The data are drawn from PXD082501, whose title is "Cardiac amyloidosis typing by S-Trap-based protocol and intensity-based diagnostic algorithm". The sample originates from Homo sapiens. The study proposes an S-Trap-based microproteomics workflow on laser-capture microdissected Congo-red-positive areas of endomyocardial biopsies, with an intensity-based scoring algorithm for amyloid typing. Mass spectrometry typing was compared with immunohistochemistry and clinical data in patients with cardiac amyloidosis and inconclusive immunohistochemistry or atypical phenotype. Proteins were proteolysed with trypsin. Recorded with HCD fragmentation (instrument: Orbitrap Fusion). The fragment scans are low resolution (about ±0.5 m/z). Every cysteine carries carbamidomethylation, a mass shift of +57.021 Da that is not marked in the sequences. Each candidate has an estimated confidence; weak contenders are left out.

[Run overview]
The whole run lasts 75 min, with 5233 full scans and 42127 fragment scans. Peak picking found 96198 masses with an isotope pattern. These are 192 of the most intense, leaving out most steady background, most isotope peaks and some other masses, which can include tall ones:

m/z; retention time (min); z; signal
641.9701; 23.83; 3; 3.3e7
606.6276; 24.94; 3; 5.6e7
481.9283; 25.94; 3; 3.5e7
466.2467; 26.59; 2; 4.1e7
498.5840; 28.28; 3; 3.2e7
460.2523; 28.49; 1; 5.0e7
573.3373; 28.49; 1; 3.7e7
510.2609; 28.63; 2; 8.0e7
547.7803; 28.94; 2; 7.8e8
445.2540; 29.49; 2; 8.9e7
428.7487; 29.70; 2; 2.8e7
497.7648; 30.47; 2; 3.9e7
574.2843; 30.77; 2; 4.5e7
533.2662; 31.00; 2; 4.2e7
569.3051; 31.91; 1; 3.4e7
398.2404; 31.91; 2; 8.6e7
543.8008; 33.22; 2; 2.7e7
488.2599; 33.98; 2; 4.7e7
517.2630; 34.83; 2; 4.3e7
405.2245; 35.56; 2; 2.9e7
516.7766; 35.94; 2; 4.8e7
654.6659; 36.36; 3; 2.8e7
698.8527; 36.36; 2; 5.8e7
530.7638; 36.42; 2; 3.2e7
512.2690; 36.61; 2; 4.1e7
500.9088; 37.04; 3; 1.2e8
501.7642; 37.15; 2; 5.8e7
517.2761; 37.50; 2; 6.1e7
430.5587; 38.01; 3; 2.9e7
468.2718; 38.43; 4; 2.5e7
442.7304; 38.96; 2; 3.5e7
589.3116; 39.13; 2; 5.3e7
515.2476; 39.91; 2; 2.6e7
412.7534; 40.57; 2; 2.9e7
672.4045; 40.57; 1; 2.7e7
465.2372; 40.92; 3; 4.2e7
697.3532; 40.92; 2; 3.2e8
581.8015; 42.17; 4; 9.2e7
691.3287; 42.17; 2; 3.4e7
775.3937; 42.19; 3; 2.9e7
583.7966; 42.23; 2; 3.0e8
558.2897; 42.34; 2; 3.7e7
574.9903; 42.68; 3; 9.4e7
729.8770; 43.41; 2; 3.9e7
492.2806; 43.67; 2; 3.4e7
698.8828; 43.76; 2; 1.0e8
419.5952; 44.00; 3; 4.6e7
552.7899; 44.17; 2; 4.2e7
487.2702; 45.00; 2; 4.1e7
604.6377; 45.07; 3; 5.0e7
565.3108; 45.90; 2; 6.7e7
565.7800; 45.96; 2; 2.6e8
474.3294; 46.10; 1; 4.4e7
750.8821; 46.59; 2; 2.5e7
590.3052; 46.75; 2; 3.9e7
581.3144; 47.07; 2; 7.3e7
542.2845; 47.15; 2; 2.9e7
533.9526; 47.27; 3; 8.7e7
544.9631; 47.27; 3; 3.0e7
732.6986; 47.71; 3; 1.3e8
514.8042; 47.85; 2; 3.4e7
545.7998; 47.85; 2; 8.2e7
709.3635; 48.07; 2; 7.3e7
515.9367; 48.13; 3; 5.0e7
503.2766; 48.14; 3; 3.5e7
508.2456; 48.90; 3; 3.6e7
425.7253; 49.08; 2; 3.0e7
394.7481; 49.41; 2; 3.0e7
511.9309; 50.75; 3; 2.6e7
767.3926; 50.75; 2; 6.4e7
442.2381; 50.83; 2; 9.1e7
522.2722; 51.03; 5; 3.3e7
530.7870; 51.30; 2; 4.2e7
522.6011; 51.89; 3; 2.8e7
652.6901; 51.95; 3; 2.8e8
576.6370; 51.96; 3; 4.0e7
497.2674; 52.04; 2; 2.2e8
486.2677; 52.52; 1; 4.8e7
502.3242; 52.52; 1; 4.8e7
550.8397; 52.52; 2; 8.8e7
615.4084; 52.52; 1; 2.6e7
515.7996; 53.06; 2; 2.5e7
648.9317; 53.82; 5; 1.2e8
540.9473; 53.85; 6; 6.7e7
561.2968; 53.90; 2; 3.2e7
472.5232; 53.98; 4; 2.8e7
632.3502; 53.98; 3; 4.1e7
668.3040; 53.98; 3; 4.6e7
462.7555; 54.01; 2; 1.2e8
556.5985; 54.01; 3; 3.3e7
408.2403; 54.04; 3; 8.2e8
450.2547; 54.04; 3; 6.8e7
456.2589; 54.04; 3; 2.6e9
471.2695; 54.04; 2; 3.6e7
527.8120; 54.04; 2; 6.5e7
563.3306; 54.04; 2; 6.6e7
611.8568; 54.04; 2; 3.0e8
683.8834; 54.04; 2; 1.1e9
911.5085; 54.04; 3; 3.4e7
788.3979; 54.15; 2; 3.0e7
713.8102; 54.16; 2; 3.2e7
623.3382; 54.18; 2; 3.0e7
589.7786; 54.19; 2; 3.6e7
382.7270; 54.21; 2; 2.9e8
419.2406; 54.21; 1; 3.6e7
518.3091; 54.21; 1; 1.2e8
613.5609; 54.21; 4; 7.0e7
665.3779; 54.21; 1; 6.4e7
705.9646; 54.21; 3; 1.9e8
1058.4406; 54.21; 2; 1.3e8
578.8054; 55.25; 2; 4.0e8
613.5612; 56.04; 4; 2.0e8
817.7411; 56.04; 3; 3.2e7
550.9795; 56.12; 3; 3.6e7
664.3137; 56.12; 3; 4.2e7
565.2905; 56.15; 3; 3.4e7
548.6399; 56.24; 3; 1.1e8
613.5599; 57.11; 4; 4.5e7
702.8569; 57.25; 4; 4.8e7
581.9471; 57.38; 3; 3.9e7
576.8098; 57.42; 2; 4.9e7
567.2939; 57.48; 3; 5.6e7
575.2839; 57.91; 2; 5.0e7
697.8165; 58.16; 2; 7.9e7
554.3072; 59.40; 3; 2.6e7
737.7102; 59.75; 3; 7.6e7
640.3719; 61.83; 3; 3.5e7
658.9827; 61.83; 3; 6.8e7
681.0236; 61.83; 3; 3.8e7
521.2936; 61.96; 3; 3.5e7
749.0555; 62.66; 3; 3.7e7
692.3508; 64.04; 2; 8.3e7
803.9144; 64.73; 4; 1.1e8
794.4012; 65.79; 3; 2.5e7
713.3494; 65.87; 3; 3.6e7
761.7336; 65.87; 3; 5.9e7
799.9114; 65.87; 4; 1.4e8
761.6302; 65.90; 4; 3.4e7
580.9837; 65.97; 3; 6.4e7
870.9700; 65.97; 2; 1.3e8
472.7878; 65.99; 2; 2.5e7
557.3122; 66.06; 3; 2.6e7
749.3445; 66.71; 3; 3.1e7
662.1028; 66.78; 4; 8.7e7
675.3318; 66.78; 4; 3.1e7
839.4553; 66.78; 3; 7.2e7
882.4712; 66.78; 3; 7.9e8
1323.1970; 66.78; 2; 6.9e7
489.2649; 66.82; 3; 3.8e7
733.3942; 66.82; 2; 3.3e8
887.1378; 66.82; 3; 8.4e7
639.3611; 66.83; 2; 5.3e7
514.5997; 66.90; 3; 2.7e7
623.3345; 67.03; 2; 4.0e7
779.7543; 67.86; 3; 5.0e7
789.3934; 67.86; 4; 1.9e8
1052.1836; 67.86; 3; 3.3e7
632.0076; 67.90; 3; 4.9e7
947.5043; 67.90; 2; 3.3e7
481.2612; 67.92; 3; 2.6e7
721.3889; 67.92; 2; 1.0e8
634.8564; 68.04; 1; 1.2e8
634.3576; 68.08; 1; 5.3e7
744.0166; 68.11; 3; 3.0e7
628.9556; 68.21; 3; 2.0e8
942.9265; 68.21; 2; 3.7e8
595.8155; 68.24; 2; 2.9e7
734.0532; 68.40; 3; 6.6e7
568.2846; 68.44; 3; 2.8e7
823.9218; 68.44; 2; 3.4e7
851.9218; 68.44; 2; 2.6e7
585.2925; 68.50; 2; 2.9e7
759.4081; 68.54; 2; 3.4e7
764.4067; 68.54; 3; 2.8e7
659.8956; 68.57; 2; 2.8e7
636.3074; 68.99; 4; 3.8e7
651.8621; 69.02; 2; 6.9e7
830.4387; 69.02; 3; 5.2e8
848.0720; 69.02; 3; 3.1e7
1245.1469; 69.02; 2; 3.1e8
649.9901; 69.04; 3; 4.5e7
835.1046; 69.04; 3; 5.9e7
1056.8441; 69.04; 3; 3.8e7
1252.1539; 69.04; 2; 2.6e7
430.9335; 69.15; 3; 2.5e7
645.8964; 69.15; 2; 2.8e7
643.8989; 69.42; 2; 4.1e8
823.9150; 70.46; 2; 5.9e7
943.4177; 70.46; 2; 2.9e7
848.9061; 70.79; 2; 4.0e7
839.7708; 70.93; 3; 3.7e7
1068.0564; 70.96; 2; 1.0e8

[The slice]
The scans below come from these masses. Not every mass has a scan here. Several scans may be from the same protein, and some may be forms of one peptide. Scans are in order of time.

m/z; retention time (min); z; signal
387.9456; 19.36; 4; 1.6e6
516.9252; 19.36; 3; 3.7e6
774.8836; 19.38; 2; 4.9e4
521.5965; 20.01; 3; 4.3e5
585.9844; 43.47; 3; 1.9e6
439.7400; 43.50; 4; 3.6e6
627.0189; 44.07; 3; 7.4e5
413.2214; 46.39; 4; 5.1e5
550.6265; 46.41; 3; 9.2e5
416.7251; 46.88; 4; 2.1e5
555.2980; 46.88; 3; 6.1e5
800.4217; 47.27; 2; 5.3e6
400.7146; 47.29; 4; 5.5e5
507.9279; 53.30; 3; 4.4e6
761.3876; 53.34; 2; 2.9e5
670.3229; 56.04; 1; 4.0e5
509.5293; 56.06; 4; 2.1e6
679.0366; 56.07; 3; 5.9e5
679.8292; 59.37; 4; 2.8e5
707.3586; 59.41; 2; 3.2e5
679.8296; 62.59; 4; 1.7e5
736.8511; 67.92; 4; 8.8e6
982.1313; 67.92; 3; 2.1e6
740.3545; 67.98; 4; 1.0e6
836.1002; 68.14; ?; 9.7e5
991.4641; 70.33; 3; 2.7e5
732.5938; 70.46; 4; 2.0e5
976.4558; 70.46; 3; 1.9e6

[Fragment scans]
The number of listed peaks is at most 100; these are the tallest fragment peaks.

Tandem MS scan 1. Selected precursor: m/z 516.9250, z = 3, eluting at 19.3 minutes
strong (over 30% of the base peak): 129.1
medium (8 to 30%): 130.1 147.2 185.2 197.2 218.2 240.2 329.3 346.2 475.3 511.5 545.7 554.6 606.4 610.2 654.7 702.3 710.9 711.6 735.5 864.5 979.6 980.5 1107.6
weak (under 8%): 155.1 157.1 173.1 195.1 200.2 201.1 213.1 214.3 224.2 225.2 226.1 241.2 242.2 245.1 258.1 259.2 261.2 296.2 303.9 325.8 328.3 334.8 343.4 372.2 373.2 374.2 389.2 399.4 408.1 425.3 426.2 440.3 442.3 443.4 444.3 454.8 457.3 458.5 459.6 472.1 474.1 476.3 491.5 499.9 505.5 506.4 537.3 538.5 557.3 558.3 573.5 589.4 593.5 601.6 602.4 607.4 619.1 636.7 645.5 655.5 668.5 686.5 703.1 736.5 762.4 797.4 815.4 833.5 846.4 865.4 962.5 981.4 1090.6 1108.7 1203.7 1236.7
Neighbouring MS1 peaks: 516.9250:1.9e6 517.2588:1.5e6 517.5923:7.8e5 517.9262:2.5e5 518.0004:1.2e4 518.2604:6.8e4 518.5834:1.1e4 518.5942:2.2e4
Fragment annotation:
m/z 147.2: y(1) +K
m/z 218.2: y(2) +A
m/z 346.2: y(3) +Q
m/z 475.3: y(4) +E
m/z 606.4: y(5) +M
m/z 735.5: y(6) +E
m/z 864.5: y(7) +E
m/z 979.6: y(8) +D
m/z 1107.6: y(9) +K
m/z 554.6: y(9)++
m/z 1236.7: y(10) +E
m/z 654.7: y(11)++ +A
m/z 710.9: y(12)++ +L
m/z 442.3: b(4)
m/z 343.4: b(6)++ +KD
m/z 1203.7: b(10)
m/z 602.4: b(10)++
m/z 129.1: y(1)-H2O
m/z 328.3: y(3)-H2O
m/z 329.3: y(3)-NH3
m/z 457.3: y(4)-H2O
m/z 589.4: y(5)-NH3
m/z 425.3: b(4)-NH3
m/z 214.3: a(2)
m/z 702.3: b(12)++ or y(12)-H2O++
m/z 476.3: y(4) 13C
m/z 607.4: y(5) 13C
m/z 736.5: y(6) 13C
m/z 865.4: y(7) 13C
m/z 980.5: y(8) 13C
m/z 1108.7: y(9) 13C
Candidates, best first:
1) KLAEKDEEMEQAK, probability 0.99
Protein: Myosin-7 (MYH7, P12883) (or a close relative)

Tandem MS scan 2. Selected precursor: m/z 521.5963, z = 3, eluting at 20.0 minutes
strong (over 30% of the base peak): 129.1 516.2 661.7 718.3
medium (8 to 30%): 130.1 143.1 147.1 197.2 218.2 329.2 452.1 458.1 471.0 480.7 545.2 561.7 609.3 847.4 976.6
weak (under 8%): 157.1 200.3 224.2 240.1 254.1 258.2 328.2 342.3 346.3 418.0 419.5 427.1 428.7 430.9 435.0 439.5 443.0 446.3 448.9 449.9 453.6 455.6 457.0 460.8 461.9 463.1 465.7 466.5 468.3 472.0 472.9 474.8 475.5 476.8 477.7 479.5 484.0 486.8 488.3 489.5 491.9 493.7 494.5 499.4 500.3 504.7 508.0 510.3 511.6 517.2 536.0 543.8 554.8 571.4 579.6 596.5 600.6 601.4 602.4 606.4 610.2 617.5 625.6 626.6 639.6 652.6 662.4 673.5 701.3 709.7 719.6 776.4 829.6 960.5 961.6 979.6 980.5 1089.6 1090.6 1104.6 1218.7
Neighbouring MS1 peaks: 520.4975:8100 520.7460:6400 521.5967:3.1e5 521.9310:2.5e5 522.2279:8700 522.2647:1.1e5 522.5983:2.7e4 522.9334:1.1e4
Compared with scan 1, the neutral mass is about 14.01 Da heavier. Shared peaks include that scan's y(1), y(2), y(3), y(5) and y(8). Moved by the same mass, divided by the ion's charge: that scan's b(10)++ to 609.3, y(9)++ to 561.7, y(11)++ to 661.7, y(12)++ to 718.3.
Fragment annotation:
m/z 147.1: y(1) +K
m/z 218.2: y(2) +A
m/z 346.3: y(3) +Q
m/z 606.4: y(5) +ME
m/z 979.6: y(8) +DEE
m/z 561.7: y(9)++ +K(+14.02)
m/z 661.7: y(11)++ +AE
m/z 718.3: y(12)++ +L
m/z 545.2: b(9)++
m/z 609.3: b(10)++ +E
m/z 129.1: y(1)-H2O
m/z 329.2: y(3)-NH3
m/z 847.4: y(7)-NH3
m/z 224.2: b(2)-H2O
Candidates, best first:
1) KLAEK(+14.02)DEEMEQAK, probability 0.70
2) KLAE(+14.02)KDEEMEQAK, probability 0.05
3) KLAEKD(+14.02)EEMEQAK, probability 0.05
4) something unlisted, probability 0.20
The doubt is over which residue is modified.
Protein: Myosin-7 (MYH7, P12883) (or a close relative), if the peptide is right

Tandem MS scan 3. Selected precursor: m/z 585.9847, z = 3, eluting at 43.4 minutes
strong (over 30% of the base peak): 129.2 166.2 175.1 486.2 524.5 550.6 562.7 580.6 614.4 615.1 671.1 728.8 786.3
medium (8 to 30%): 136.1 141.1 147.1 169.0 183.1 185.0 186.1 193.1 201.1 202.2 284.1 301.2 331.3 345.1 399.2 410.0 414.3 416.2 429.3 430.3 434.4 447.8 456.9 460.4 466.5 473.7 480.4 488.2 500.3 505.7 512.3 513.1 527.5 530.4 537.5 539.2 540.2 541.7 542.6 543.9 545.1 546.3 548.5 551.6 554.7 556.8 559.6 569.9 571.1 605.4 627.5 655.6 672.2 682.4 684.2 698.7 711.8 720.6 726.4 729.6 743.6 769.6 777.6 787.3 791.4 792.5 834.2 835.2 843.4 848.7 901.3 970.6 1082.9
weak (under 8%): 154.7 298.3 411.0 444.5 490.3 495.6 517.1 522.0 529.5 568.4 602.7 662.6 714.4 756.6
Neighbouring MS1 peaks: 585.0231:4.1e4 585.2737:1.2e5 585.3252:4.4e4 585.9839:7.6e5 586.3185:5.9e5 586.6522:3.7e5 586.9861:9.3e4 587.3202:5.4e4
Fragment annotation:
m/z 175.1: y(1) +R
m/z 331.3: y(2) +R
m/z 166.2: y(2)++
m/z 460.4: y(3) +E
m/z 970.6: y(8)
m/z 550.6: y(9)++ +E
m/z 614.4: y(10)++ +K
m/z 671.1: y(11)++ +L
m/z 728.8: y(12)++ +D
m/z 524.5: y(13)+++ +D
m/z 562.7: y(14)+++ +N
m/z 186.1: b(2) +AN
m/z 301.2: b(3) +D
m/z 416.2: b(4) +D
m/z 791.4: b(14)++
m/z 726.4: y(6)-NH3
m/z 169.0: b(2)-NH3
m/z 284.1: b(3)-NH3
m/z 486.2: y(8)++ or y(12)+++
m/z 786.3: b(7) or y(13)++
Candidates, best first:
1) ANDDLKENIAIVERR, probability 0.99
Protein: Myosin-7 (MYH7, P12883) (or a close relative)

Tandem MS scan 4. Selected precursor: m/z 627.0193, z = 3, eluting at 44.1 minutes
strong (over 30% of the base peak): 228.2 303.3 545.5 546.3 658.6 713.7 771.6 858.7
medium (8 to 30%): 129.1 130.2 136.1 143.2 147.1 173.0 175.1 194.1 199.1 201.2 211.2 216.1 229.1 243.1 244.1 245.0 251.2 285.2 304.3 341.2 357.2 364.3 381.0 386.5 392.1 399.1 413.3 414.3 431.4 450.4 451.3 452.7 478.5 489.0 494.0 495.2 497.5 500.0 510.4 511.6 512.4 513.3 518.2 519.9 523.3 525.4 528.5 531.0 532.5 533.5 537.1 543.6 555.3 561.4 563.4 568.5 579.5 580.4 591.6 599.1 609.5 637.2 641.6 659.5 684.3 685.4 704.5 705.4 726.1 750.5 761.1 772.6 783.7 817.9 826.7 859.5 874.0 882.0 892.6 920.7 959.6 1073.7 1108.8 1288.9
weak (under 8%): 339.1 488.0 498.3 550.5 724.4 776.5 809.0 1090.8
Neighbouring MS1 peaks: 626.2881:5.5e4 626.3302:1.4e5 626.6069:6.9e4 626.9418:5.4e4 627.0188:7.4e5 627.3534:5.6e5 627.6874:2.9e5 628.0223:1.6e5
Fragment annotation:
m/z 147.1: y(1) +K
m/z 303.3: y(2) +K(+27.99)
m/z 431.4: y(3) +Q
m/z 545.5: y(4) +N
m/z 658.6: y(5) +I
m/z 771.6: y(6) +L
m/z 386.5: y(6)++
m/z 858.7: y(7) +S
m/z 959.6: y(8) +T
m/z 1073.7: y(9) +N
m/z 713.7: y(12)++ +HSQ
m/z 826.7: y(14)++ +LL
m/z 228.2: b(2) +VQ
m/z 511.6: b(9)++
m/z 211.2: b(2)-NH3
m/z 1090.8: b(10)-H2O
m/z 546.3: y(4) 13C
m/z 772.6: y(6) 13C
m/z 859.5: y(7) 13C
Candidates, best first:
1) VQLLHSQNTSLINQK(+27.99)K, probability 0.90
Protein: Myosin-7 (MYH7, P12883) (or a close relative)

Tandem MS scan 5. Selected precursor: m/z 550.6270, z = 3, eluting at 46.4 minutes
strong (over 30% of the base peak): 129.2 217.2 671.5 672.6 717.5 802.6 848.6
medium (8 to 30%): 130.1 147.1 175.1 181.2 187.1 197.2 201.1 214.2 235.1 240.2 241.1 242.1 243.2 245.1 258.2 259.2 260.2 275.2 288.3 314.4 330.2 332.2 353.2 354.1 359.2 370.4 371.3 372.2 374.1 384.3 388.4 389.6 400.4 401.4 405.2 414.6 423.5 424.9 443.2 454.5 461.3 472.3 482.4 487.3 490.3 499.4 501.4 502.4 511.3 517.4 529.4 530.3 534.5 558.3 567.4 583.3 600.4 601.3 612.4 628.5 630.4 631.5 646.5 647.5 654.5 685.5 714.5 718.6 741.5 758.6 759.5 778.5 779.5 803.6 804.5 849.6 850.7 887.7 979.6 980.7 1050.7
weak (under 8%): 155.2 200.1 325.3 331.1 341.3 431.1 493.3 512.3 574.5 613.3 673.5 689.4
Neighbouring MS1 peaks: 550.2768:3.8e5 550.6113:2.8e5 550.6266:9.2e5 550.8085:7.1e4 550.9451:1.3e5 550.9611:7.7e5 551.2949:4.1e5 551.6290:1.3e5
Fragment annotation:
m/z 147.1: y(1) +K
m/z 388.4: y(3) +LK
m/z 517.4: y(4) +E
m/z 646.5: y(5) +E
m/z 717.5: y(6) +A
m/z 848.6: y(7) +M
m/z 424.9: y(7)++
m/z 979.6: y(8) +M
m/z 490.3: y(8)++
m/z 1050.7: y(9) +A
m/z 200.1: b(2) +KA
m/z 529.4: b(5) +ITD
m/z 600.4: b(6) +A
m/z 671.5: b(7) +A
m/z 802.6: b(8) +M
m/z 567.4: b(11)++ +MAE
m/z 129.2: y(1)-H2O
m/z 370.4: y(3)-H2O
m/z 499.4: y(4)-H2O
m/z 628.5: y(5)-H2O
m/z 530.3: b(5) 13C
m/z 601.3: b(6) 13C
m/z 647.5: y(5) 13C
m/z 672.6: b(7) 13C
m/z 718.6: y(6) 13C
m/z 803.6: b(8) 13C
m/z 849.6: y(7) 13C
m/z 980.7: y(8) 13C
Candidates, best first:
1) KAITDAAMMAEELKK, probability 0.99
Protein: Myosin-7 (MYH7, P12883) (or a close relative)

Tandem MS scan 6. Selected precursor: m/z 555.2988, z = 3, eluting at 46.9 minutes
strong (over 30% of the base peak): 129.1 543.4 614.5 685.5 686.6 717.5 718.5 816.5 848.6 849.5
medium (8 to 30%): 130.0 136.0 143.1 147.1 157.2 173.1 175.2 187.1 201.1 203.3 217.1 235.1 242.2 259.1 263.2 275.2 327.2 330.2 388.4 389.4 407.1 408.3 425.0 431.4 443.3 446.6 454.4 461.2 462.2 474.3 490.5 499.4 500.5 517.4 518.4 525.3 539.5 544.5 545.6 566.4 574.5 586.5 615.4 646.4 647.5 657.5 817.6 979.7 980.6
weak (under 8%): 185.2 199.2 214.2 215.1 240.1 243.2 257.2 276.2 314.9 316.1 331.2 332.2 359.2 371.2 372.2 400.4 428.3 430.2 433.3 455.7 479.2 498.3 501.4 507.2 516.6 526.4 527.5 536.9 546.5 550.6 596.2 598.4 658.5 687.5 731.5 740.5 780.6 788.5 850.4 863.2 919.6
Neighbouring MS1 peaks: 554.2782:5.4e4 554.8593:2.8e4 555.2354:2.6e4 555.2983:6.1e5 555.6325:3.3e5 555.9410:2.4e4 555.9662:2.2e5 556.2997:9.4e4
Relative to scan 5, this peptide measures about 14.02 Da heavier. Recurring here: scan 5's y(1), y(3), y(4), y(5), y(6), y(7), y(7)++ and y(8)++. Shifted by that mass: that scan's b(2) to 214.2, b(5) to 543.4, b(6) to 614.5, b(7) to 685.5, b(8) to 816.5.
Fragment annotation:
m/z 147.1: y(1) +K
m/z 275.2: y(2) +K
m/z 388.4: y(3) +L
m/z 517.4: y(4) +E
m/z 646.4: y(5) +E
m/z 717.5: y(6) +A
m/z 848.6: y(7) +M
m/z 425.0: y(7)++
m/z 490.5: y(8)++ +M
m/z 214.2: b(2) +K(+14.02)A
m/z 327.2: b(3) +I
m/z 428.3: b(4) +T
m/z 543.4: b(5) +D
m/z 614.5: b(6) +A
m/z 685.5: b(7) +A
m/z 816.5: b(8) +M
m/z 474.3: b(9)++ +M
m/z 574.5: b(11)++ +AE
m/z 129.1: y(1)-H2O
m/z 499.4: y(4)-H2O
m/z 500.5: y(4)-H2O 13C
m/z 544.5: b(5) 13C
m/z 615.4: b(6) 13C
m/z 686.6: b(7) 13C
m/z 718.5: y(6) 13C
m/z 817.6: b(8) 13C
m/z 849.5: y(7) 13C
Candidates, best first:
1) K(+14.02)AITDAAMMAEELKK, probability 0.90
Protein: Myosin-7 (MYH7, P12883) (or a close relative)

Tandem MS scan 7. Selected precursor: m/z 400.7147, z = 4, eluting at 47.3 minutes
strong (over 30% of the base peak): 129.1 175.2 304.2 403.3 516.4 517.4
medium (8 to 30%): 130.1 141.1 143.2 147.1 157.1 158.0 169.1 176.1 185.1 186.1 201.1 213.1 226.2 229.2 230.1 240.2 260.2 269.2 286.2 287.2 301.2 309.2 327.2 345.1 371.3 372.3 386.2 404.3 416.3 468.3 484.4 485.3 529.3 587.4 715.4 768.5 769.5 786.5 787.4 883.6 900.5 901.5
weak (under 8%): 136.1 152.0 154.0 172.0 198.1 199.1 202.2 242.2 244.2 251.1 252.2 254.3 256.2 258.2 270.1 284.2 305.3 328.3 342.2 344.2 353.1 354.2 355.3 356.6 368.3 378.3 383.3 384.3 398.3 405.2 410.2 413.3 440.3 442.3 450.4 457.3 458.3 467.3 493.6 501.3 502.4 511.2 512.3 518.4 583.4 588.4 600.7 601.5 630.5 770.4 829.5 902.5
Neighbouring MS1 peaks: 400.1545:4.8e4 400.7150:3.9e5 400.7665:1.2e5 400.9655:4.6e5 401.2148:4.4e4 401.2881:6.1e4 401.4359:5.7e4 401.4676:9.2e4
Relative to scan 3, this peptide measures about 156.10 Da lighter. The peaks in common include that scan's b(3), b(4) and y(1). Shifted by that mass: that scan's y(3) to 304.2 (y(2) here).
Fragment annotation:
m/z 175.2: y(1) +R
m/z 304.2: y(2) +E
m/z 403.3: y(3) +V
m/z 516.4: y(4) +I
m/z 587.4: y(5) +A
m/z 301.2: b(3) +AND
m/z 416.3: b(4) +D
m/z 529.3: b(5) +L
m/z 786.5: b(7) +KE
m/z 900.5: b(8) +N
m/z 287.2: y(2)-NH3
m/z 386.2: y(3)-NH3
m/z 284.2: b(3)-NH3
m/z 404.3: y(3) 13C
m/z 517.4: y(4) 13C
m/z 588.4: y(5) 13C
m/z 787.4: b(7) 13C
m/z 901.5: b(8) 13C
Candidates, best first:
1) ANDDLKENIAIVER, probability 0.99
Protein: Myosin-7 (MYH7, P12883) (or a close relative)

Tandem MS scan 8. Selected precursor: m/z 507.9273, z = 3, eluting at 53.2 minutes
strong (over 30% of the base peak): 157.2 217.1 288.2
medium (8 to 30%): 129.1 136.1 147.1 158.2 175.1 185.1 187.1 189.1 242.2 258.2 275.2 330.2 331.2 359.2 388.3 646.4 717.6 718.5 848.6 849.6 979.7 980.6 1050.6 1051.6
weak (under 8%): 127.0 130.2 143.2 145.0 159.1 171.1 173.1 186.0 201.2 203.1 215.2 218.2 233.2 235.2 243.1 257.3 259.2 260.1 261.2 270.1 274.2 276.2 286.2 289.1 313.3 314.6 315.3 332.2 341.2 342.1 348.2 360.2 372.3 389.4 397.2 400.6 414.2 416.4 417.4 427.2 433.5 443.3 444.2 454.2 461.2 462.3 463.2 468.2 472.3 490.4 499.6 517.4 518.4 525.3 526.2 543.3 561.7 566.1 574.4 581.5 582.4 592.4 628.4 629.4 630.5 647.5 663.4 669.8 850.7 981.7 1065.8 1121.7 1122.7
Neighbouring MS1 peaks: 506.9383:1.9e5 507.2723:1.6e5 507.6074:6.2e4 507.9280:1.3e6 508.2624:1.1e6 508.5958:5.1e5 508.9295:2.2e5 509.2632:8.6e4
Against scan 5, this peptide measures about 128.10 Da lighter. Shared peaks include scan 5's y(1), y(3), y(5), y(6), y(7), y(8)++ and y(9). Moved by the same mass: scan 5's b(6) to 472.3 (b(5) here), b(7) to 543.3 (b(6) here).
Fragment annotation:
m/z 147.1: y(1) +K
m/z 275.2: y(2) +K
m/z 388.3: y(3) +L
m/z 646.4: y(5) +EE
m/z 717.6: y(6) +A
m/z 359.2: y(6)++
m/z 848.6: y(7) +M
m/z 490.4: y(8)++ +M
m/z 1050.6: y(9) +A
m/z 185.1: b(2) +AI
m/z 286.2: b(3) +T
m/z 472.3: b(5) +DA
m/z 543.3: b(6) +A
m/z 257.3: y(2)-H2O
m/z 628.4: y(5)-H2O
m/z 454.2: b(5)-H2O
m/z 525.3: b(6)-H2O
m/z 157.2: a(2)
m/z 258.2: a(3) or y(2)-NH3
m/z 647.5: y(5) 13C
m/z 718.5: y(6) 13C
Candidates, best first:
1) AITDAAMMAEELKK, probability 0.99
Protein: Myosin-7 (MYH7, P12883) (or a close relative)

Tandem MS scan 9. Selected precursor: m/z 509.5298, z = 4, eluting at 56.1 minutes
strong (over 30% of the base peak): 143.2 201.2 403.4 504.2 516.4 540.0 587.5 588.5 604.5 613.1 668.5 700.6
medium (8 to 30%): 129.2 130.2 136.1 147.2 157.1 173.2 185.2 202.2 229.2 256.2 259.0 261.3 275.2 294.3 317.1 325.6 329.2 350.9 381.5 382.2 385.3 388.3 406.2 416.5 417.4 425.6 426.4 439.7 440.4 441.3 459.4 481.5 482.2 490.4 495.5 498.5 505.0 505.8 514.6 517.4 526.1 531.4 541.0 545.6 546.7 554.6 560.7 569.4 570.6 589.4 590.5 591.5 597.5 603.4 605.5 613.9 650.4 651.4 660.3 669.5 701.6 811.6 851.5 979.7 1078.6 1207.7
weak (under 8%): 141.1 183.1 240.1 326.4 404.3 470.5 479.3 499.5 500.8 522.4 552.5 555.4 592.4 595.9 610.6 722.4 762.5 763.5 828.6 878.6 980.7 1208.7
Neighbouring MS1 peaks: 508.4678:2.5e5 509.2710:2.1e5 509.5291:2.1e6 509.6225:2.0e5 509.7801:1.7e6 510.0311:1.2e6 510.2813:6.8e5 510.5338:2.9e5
Fragment annotation:
m/z 147.2: y(1) +K
m/z 261.3: y(3) +GG
m/z 403.4: y(4) +K(+14.02)
m/z 516.4: y(5) +L
m/z 259.0: y(5)++
m/z 587.5: y(6) +A
m/z 294.3: y(6)++
m/z 700.6: y(7) +L
m/z 350.9: y(7)++
m/z 828.6: y(8) +Q
m/z 479.3: y(9)++ +E
m/z 229.2: b(2) +DL
m/z 650.4: b(5) +QHR
m/z 878.6: b(7) +LD
m/z 504.2: b(8)++ +E
m/z 1078.6: b(9) +A
m/z 540.0: b(9)++
m/z 1207.7: b(10) +E
m/z 604.5: b(10)++
m/z 668.5: b(11)++ +Q
m/z 129.2: y(1)-H2O
m/z 385.3: y(4)-H2O
m/z 569.4: y(6)-H2O
m/z 811.6: y(8)-NH3
m/z 470.5: y(9)-H2O++
m/z 762.5: y(14)-H2O++
m/z 201.2: a(2)
m/z 329.2: a(3)
m/z 404.3: y(4) 13C
m/z 517.4: y(5) 13C
m/z 588.5: y(6) 13C
m/z 701.6: y(7) 13C
m/z 1208.7: b(10) 13C
Candidates, best first:
1) DLQHRLDEAEQLALK(+14.02)GGK, probability 0.45
2) DLQHRLDEAEQIALK(+14.02)GGK, probability 0.45
Mass alone cannot separate the I and L versions.
Protein: Myosin-7 (MYH7, P12883) (or a close relative)

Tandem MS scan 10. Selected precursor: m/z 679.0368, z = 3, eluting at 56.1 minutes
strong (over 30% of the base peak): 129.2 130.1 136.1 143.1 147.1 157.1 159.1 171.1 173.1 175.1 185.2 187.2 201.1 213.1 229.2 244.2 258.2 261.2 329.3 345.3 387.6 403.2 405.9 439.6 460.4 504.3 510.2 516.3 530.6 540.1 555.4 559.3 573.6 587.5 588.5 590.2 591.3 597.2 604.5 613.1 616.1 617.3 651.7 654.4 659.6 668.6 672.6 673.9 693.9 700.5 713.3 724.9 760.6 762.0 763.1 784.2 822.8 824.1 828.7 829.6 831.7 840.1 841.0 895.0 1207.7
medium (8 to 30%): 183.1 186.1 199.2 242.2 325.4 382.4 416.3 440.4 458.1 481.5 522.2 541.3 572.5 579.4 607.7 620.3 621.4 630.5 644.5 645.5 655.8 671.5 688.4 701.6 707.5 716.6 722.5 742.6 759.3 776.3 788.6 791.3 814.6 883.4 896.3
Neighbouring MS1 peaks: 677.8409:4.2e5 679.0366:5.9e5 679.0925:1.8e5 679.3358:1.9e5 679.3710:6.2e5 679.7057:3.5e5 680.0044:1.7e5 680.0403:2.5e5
Fragment annotation:
m/z 147.1: y(1) +K
m/z 261.2: y(3) +GG
m/z 403.2: y(4) +K(+14.02)
m/z 516.3: y(5) +L
m/z 587.5: y(6) +A
m/z 700.5: y(7) +L
m/z 828.7: y(8) +Q
m/z 579.4: y(11)++ +EAE
m/z 840.1: y(15)++
m/z 229.2: b(2) +DL
m/z 382.4: b(6)++
m/z 504.3: b(8)++ +DE
m/z 540.1: b(9)++ +A
m/z 1207.7: b(10) +E
m/z 604.5: b(10)++
m/z 668.6: b(11)++ +Q
m/z 724.9: b(12)++ +L
m/z 760.6: b(13)++ +A
m/z 630.5: b(17)+++
m/z 129.2: y(1)-H2O
m/z 201.1: a(2)
m/z 329.3: a(3)
m/z 588.5: y(6) 13C
m/z 701.6: y(7) 13C
m/z 829.6: y(8) 13C
Candidates, best first:
1) DLQHRLDEAEQLALK(+14.02)GGK, probability 0.45
2) DLQHRLDEAEQIALK(+14.02)GGK, probability 0.45
Mass alone cannot separate the I and L versions.
Protein: Myosin-7 (MYH7, P12883) (or a close relative)

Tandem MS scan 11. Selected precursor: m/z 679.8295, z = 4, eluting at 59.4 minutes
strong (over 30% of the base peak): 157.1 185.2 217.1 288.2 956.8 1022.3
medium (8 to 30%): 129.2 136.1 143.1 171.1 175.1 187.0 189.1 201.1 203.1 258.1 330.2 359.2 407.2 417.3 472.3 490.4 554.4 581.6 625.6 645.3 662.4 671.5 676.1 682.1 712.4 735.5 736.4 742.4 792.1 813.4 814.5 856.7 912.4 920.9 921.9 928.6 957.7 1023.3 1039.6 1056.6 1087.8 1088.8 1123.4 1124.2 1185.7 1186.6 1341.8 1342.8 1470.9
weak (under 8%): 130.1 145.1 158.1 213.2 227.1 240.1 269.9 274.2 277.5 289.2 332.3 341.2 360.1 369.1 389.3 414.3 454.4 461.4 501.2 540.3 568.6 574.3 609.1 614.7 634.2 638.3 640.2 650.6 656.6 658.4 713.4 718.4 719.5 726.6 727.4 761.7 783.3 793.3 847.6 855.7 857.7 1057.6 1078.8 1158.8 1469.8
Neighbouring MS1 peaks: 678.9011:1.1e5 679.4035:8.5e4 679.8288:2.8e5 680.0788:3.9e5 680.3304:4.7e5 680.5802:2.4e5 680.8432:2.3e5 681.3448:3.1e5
Compared with scan 8, the neutral mass is about 1194.53 Da heavier. The peaks in common include that scan's b(2) and b(5). Shifted by that mass, divided by the ion's charge: that scan's y(1) to 1341.8 (y(11) here), y(2) to 1469.8 (y(12) here), y(6)++ to 956.8 (y(16)++ here), y(8)++ to 1087.8 (y(18)++ here).
Fragment annotation:
m/z 175.1: y(1) +R
m/z 417.3: y(3) +LE
m/z 554.4: y(4) +H
m/z 625.6: y(5) +A
m/z 712.4: y(6) +S
m/z 813.4: y(7) +T
m/z 928.6: y(8) +D
m/z 1056.6: y(9) +Q
m/z 1185.7: y(10) +E
m/z 1341.8: y(11) +K(+27.99)
m/z 671.5: y(11)++
m/z 1469.8: y(12) +K
m/z 735.5: y(12)++
m/z 792.1: y(13)++ +L
m/z 856.7: y(14)++ +E
m/z 920.9: y(15)++ +E
m/z 956.8: y(16)++ +A
m/z 1022.3: y(17)++ +M
m/z 682.1: y(17)+++
m/z 1087.8: y(18)++ +M
m/z 1123.4: y(19)++ +A
m/z 1158.8: y(20)++ +A
m/z 185.2: b(2) +AI
m/z 472.3: b(5) +TDA
m/z 1039.6: y(9)-NH3
m/z 454.4: b(5)-H2O
m/z 258.1: a(3)
m/z 157.1: a(2) or y(1)-H2O
m/z 713.4: y(6) 13C
m/z 814.5: y(7) 13C
m/z 1057.6: y(9) 13C
m/z 1186.6: y(10) 13C
m/z 1342.8: y(11) 13C
Candidates, best first:
1) AITDAAMMAEELKK(+27.99)EQDTSAHLER, probability 0.80
2) AITDAAMMAEELK(+27.99)KEQDTSAHLER, probability 0.05
The doubt is over which residue is modified.
Protein: Myosin-7 (MYH7, P12883) (or a close relative)

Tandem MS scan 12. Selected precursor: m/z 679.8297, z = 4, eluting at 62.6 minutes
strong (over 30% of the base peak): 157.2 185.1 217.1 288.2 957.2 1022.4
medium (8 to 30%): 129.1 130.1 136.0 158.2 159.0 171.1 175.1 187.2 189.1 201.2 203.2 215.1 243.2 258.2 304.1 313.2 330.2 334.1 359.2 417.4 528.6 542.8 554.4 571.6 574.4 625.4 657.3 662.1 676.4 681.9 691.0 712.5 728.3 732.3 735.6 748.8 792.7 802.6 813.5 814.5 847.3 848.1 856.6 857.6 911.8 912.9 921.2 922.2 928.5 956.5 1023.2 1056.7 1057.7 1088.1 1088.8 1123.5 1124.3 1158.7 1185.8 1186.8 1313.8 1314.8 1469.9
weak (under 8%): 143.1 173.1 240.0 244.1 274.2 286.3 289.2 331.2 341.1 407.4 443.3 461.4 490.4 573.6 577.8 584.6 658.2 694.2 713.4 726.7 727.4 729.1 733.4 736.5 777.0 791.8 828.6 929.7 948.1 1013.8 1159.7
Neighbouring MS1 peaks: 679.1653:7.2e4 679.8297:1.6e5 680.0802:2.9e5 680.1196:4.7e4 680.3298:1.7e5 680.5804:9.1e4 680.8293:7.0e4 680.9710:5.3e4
Against scan 8, this peptide measures about 1194.53 Da heavier. The peaks in common include that scan's b(2). Shifted by that mass, divided by the ion's charge: scan 8's y(2) to 1469.9 (y(12) here), y(6)++ to 956.5 (y(16)++ here).
Fragment annotation:
m/z 417.4: y(3) +LER
m/z 554.4: y(4) +H
m/z 625.4: y(5) +A
m/z 712.5: y(6) +S
m/z 813.5: y(7) +T
m/z 407.4: y(7)++
m/z 928.5: y(8) +D
m/z 1056.7: y(9) +Q
m/z 1185.8: y(10) +E
m/z 1313.8: y(11) +K
m/z 1469.9: y(12) +K(+27.99)
m/z 735.6: y(12)++
m/z 856.6: y(14)++ +EL
m/z 571.6: y(14)+++
m/z 921.2: y(15)++ +E
m/z 956.5: y(16)++ +A
m/z 1022.4: y(17)++ +M
m/z 1123.5: y(19)++ +AM
m/z 1158.7: y(20)++ +A
m/z 185.1: b(2) +AI
m/z 726.7: y(12)-H2O++
m/z 157.2: a(2) or y(1)-H2O
m/z 713.4: y(6) 13C
m/z 814.5: y(7) 13C
m/z 1057.7: y(9) 13C
m/z 1186.8: y(10) 13C
m/z 1314.8: y(11) 13C
Candidates, best first:
1) AITDAAMMAEELK(+27.99)KEQDTSAHLER, probability 0.85
2) AITDAAMMAEELKK(+27.99)EQDTSAHLER, probability 0.05
The doubt is over which residue is modified.
Protein: Myosin-7 (MYH7, P12883) (or a close relative)

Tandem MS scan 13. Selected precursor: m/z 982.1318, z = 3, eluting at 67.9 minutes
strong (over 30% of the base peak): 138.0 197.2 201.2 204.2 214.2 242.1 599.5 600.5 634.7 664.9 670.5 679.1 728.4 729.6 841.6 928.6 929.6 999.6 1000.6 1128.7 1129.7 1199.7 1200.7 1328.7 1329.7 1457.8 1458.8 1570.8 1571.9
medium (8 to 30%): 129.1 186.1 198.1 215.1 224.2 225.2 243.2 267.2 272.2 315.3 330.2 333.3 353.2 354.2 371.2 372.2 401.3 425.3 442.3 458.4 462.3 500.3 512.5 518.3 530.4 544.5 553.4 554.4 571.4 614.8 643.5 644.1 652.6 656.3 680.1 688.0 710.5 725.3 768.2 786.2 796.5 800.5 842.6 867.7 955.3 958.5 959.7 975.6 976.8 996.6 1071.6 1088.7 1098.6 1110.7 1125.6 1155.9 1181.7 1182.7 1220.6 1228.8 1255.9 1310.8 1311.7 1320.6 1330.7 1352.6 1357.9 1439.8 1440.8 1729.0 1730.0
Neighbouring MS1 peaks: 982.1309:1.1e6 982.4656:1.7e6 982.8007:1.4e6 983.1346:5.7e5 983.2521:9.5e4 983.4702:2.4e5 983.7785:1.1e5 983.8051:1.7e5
Fragment annotation:
m/z 204.2: y(2) +GK
m/z 333.3: y(3) +E
m/z 462.3: y(4) +E
m/z 599.5: y(5) +H
m/z 728.4: y(6) +E
m/z 841.6: y(7) +L
m/z 928.6: y(8) +S
m/z 999.6: y(9) +A
m/z 1128.7: y(10) +E
m/z 1199.7: y(11) +A
m/z 1328.7: y(12) +E
m/z 664.9: y(12)++
m/z 1457.8: y(13) +E
m/z 1570.8: y(14) +L
m/z 786.2: y(14)++
m/z 242.1: b(2) +QL
m/z 371.2: b(3) +E
m/z 442.3: b(4) +A
m/z 571.4: b(5) +E
m/z 975.6: b(8) +KM(+15.99)E
m/z 1088.7: b(9) +L
m/z 652.6: b(11)++ +QS
m/z 688.0: b(12)++ +A
m/z 315.3: y(3)-H2O
m/z 710.5: y(6)-H2O
m/z 1181.7: y(11)-H2O
m/z 1182.7: y(11)-NH3
m/z 1440.8: y(13)-NH3
m/z 224.2: b(2)-H2O
m/z 425.3: b(4)-NH3
m/z 553.4: b(5)-H2O
m/z 554.4: b(5)-NH3
m/z 958.5: b(8)-NH3
m/z 1071.6: b(9)-NH3
m/z 214.2: a(2)
m/z 1729.0: y(16) or b(15)-NH3
m/z 842.6: y(7) 13C
m/z 929.6: y(8) 13C
m/z 959.7: b(8)-NH3 13C
m/z 1000.6: y(9) 13C
m/z 1129.7: y(10) 13C
m/z 1200.7: y(11) 13C
m/z 1329.7: y(12) 13C
m/z 1458.8: y(13) 13C
m/z 1571.9: y(14) 13C
Candidates, best first:
1) QLEAEKM(+15.99)ELQSALEEAEASLEHEEGK, probability 0.99
Protein: Myosin-7 (MYH7, P12883)

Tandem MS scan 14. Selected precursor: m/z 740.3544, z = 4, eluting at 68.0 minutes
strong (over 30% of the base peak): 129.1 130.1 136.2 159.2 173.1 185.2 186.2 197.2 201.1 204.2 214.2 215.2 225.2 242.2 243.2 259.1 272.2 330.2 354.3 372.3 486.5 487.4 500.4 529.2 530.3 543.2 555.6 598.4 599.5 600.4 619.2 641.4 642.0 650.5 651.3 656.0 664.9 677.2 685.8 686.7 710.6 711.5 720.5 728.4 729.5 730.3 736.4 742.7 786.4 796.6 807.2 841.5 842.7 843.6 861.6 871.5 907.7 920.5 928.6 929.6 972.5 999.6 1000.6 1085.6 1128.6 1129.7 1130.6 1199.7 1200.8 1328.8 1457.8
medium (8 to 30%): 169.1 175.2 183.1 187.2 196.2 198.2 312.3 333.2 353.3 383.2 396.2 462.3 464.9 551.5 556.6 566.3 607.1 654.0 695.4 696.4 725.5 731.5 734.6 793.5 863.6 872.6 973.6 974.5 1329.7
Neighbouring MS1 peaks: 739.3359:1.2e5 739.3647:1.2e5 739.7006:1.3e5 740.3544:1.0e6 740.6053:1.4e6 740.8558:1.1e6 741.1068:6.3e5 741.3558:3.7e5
Compared with scan 13, this peptide measures about 14.01 Da heavier. Recurring here: scan 13's y(6), y(7), y(8), y(9), y(10), y(11), y(12) and y(13).
Fragment annotation:
m/z 204.2: y(2) +GK
m/z 333.2: y(3) +E
m/z 462.3: y(4) +E
m/z 599.5: y(5) +H
m/z 728.4: y(6) +E
m/z 841.5: y(7) +L
m/z 928.6: y(8) +S
m/z 464.9: y(8)++
m/z 999.6: y(9) +A
m/z 1128.6: y(10) +E
m/z 1199.7: y(11) +A
m/z 1328.8: y(12) +E
m/z 1457.8: y(13) +E
m/z 863.6: y(23)+++
m/z 242.2: b(2) +QL
m/z 353.3: b(3)-H2O
m/z 607.1: b(10)-H2O++
m/z 214.2: a(2)
m/z 929.6: y(8) 13C
m/z 1000.6: y(9) 13C
m/z 1129.7: y(10) 13C
m/z 1200.8: y(11) 13C
m/z 1329.7: y(12) 13C
Candidates, best first:
1) QLEAEK(+14.02)M(+15.99)ELQSALEEAEASLEHEEGK, probability 0.75
2) QLEAE(+14.02)KM(+15.99)ELQSALEEAEASLEHEEGK, probability 0.10
3) something unlisted, probability 0.15
The doubt is over which residue is modified.
Protein: Myosin-7 (MYH7, P12883)

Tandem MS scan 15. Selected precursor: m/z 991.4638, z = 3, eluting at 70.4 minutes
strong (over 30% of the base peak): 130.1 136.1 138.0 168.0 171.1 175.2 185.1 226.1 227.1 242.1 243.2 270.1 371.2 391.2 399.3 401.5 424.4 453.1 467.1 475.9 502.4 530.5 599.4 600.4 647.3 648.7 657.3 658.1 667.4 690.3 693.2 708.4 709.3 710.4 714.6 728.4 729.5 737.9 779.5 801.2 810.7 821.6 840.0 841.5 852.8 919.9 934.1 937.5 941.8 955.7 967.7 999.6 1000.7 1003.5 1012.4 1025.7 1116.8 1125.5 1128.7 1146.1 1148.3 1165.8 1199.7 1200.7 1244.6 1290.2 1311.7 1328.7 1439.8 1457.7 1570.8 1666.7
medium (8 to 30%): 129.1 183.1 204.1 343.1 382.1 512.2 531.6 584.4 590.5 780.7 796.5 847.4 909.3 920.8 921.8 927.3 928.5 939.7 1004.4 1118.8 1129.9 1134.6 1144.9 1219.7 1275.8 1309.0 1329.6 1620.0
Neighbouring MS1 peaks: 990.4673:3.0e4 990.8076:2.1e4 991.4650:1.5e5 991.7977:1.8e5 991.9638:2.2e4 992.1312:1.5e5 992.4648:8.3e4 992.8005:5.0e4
Fragment annotation: nothing assigned
Candidates, best first: unknown

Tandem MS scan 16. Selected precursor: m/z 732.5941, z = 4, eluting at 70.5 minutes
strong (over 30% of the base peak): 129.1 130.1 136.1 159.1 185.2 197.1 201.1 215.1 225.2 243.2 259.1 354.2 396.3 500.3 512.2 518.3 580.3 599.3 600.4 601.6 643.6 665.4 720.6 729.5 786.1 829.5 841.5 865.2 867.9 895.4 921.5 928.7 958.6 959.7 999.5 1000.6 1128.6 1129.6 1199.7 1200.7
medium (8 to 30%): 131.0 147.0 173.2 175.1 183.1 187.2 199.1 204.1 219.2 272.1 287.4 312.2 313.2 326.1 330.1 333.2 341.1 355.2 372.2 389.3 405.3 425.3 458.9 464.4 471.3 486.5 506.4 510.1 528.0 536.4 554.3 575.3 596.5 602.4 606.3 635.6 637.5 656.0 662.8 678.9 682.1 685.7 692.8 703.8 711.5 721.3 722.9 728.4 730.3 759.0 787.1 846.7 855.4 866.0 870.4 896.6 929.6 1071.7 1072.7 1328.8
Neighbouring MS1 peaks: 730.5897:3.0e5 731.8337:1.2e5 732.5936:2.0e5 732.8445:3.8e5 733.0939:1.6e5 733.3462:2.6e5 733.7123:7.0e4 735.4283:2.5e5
Against scan 13, the neutral mass is about 17.03 Da lighter. Shared peaks include that scan's y(5), y(6), y(7), y(8), y(9), y(10), y(12) and y(14)++. Shifted by that mass: scan 13's b(2) to 225.2, b(3) to 354.2, b(4) to 425.3, b(5) to 554.3, b(8) to 958.6.
Fragment annotation:
m/z 147.0: y(1) +K
m/z 204.1: y(2) +G
m/z 333.2: y(3) +E
m/z 599.3: y(5) +HE
m/z 728.4: y(6) +E
m/z 841.5: y(7) +L
m/z 928.7: y(8) +S
m/z 999.5: y(9) +A
m/z 1128.6: y(10) +E
m/z 1328.8: y(12) +EA
m/z 729.5: y(13)++ +E
m/z 786.1: y(14)++ +L
m/z 225.2: b(2) +(-17.03)-QL
m/z 354.2: b(3) +E
m/z 425.3: b(4) +A
m/z 554.3: b(5) +E
m/z 829.5: b(7) +KM(+15.99)
m/z 958.6: b(8) +E
m/z 1071.7: b(9) +L
m/z 129.1: y(1)-H2O
m/z 187.2: y(2)-NH3
m/z 197.1: a(2)
m/z 536.4: b(5)-H2O or b(9)++
m/z 865.2: y(16)++ or b(15)++
m/z 1199.7: y(11) or b(10)
m/z 929.6: y(8) 13C
m/z 959.7: b(8) 13C
m/z 1129.6: y(10) 13C
Candidates, best first:
1) (-17.03)-QLEAEKM(+15.99)ELQSALEEAEASLEHEEGK, probability 0.99
Protein: Myosin-7 (MYH7, P12883)

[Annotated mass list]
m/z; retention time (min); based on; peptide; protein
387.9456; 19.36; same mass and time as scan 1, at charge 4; KLAEKDEEMEQAK; MYH7 (or a close relative)
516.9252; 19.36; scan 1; KLAEKDEEMEQAK; MYH7 (or a close relative)
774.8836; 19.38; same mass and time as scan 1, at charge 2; KLAEKDEEMEQAK; MYH7 (or a close relative)
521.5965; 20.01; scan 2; KLAEK(+14.02)DEEMEQAK (uncertain); MYH7 (or a close relative), if the peptide is right
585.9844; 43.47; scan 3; ANDDLKENIAIVERR; MYH7 (or a close relative)
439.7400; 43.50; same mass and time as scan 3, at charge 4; ANDDLKENIAIVERR; MYH7 (or a close relative)
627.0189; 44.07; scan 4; VQLLHSQNTSLINQK(+27.99)K; MYH7 (or a close relative)
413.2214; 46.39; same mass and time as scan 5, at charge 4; KAITDAAMMAEELKK; MYH7 (or a close relative)
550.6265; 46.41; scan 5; KAITDAAMMAEELKK; MYH7 (or a close relative)
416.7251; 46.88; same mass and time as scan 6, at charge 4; K(+14.02)AITDAAMMAEELKK; MYH7 (or a close relative)
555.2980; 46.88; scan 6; K(+14.02)AITDAAMMAEELKK; MYH7 (or a close relative)
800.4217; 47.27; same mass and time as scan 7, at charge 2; ANDDLKENIAIVER; MYH7 (or a close relative)
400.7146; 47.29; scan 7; ANDDLKENIAIVER; MYH7 (or a close relative)
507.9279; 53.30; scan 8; AITDAAMMAEELKK; MYH7 (or a close relative)
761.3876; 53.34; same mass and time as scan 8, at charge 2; AITDAAMMAEELKK; MYH7 (or a close relative)
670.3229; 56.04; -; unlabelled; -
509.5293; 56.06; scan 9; DLQHRLDEAEQLALK(+14.02)GGK (I or L uncertain); MYH7 (or a close relative)
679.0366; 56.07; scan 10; DLQHRLDEAEQLALK(+14.02)GGK (I or L uncertain); MYH7 (or a close relative)
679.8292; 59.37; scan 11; AITDAAMMAEELKK(+27.99)EQDTSAHLER (site uncertain); MYH7 (or a close relative)
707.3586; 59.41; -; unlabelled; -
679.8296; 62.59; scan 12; AITDAAMMAEELK(+27.99)KEQDTSAHLER (site uncertain); MYH7 (or a close relative)
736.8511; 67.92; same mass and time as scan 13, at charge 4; QLEAEKM(+15.99)ELQSALEEAEASLEHEEGK; MYH7
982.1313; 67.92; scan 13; QLEAEKM(+15.99)ELQSALEEAEASLEHEEGK; MYH7
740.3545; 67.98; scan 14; QLEAEK(+14.02)M(+15.99)ELQSALEEAEASLEHEEGK (site uncertain); MYH7
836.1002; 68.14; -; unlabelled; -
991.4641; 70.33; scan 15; unlabelled; -
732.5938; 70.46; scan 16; (-17.03)-QLEAEKM(+15.99)ELQSALEEAEASLEHEEGK; MYH7
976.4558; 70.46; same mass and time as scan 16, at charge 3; (-17.03)-QLEAEKM(+15.99)ELQSALEEAEASLEHEEGK; MYH7

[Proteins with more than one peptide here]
- Scans 1, 3, 4, 5, 6, 7, 8, 9, 10, 11, 12, 13, 14 and 16: 9 peptides of Myosin-7 (MYH7, P12883). These scans cover residues 1532-1557, 1575-1587, 1663-1677, 1713-1728, 1757-1781 and 1792-1809 of its 1935 residues. 8 of the peptides could also come from a close relative. Scan 2 may belong here too.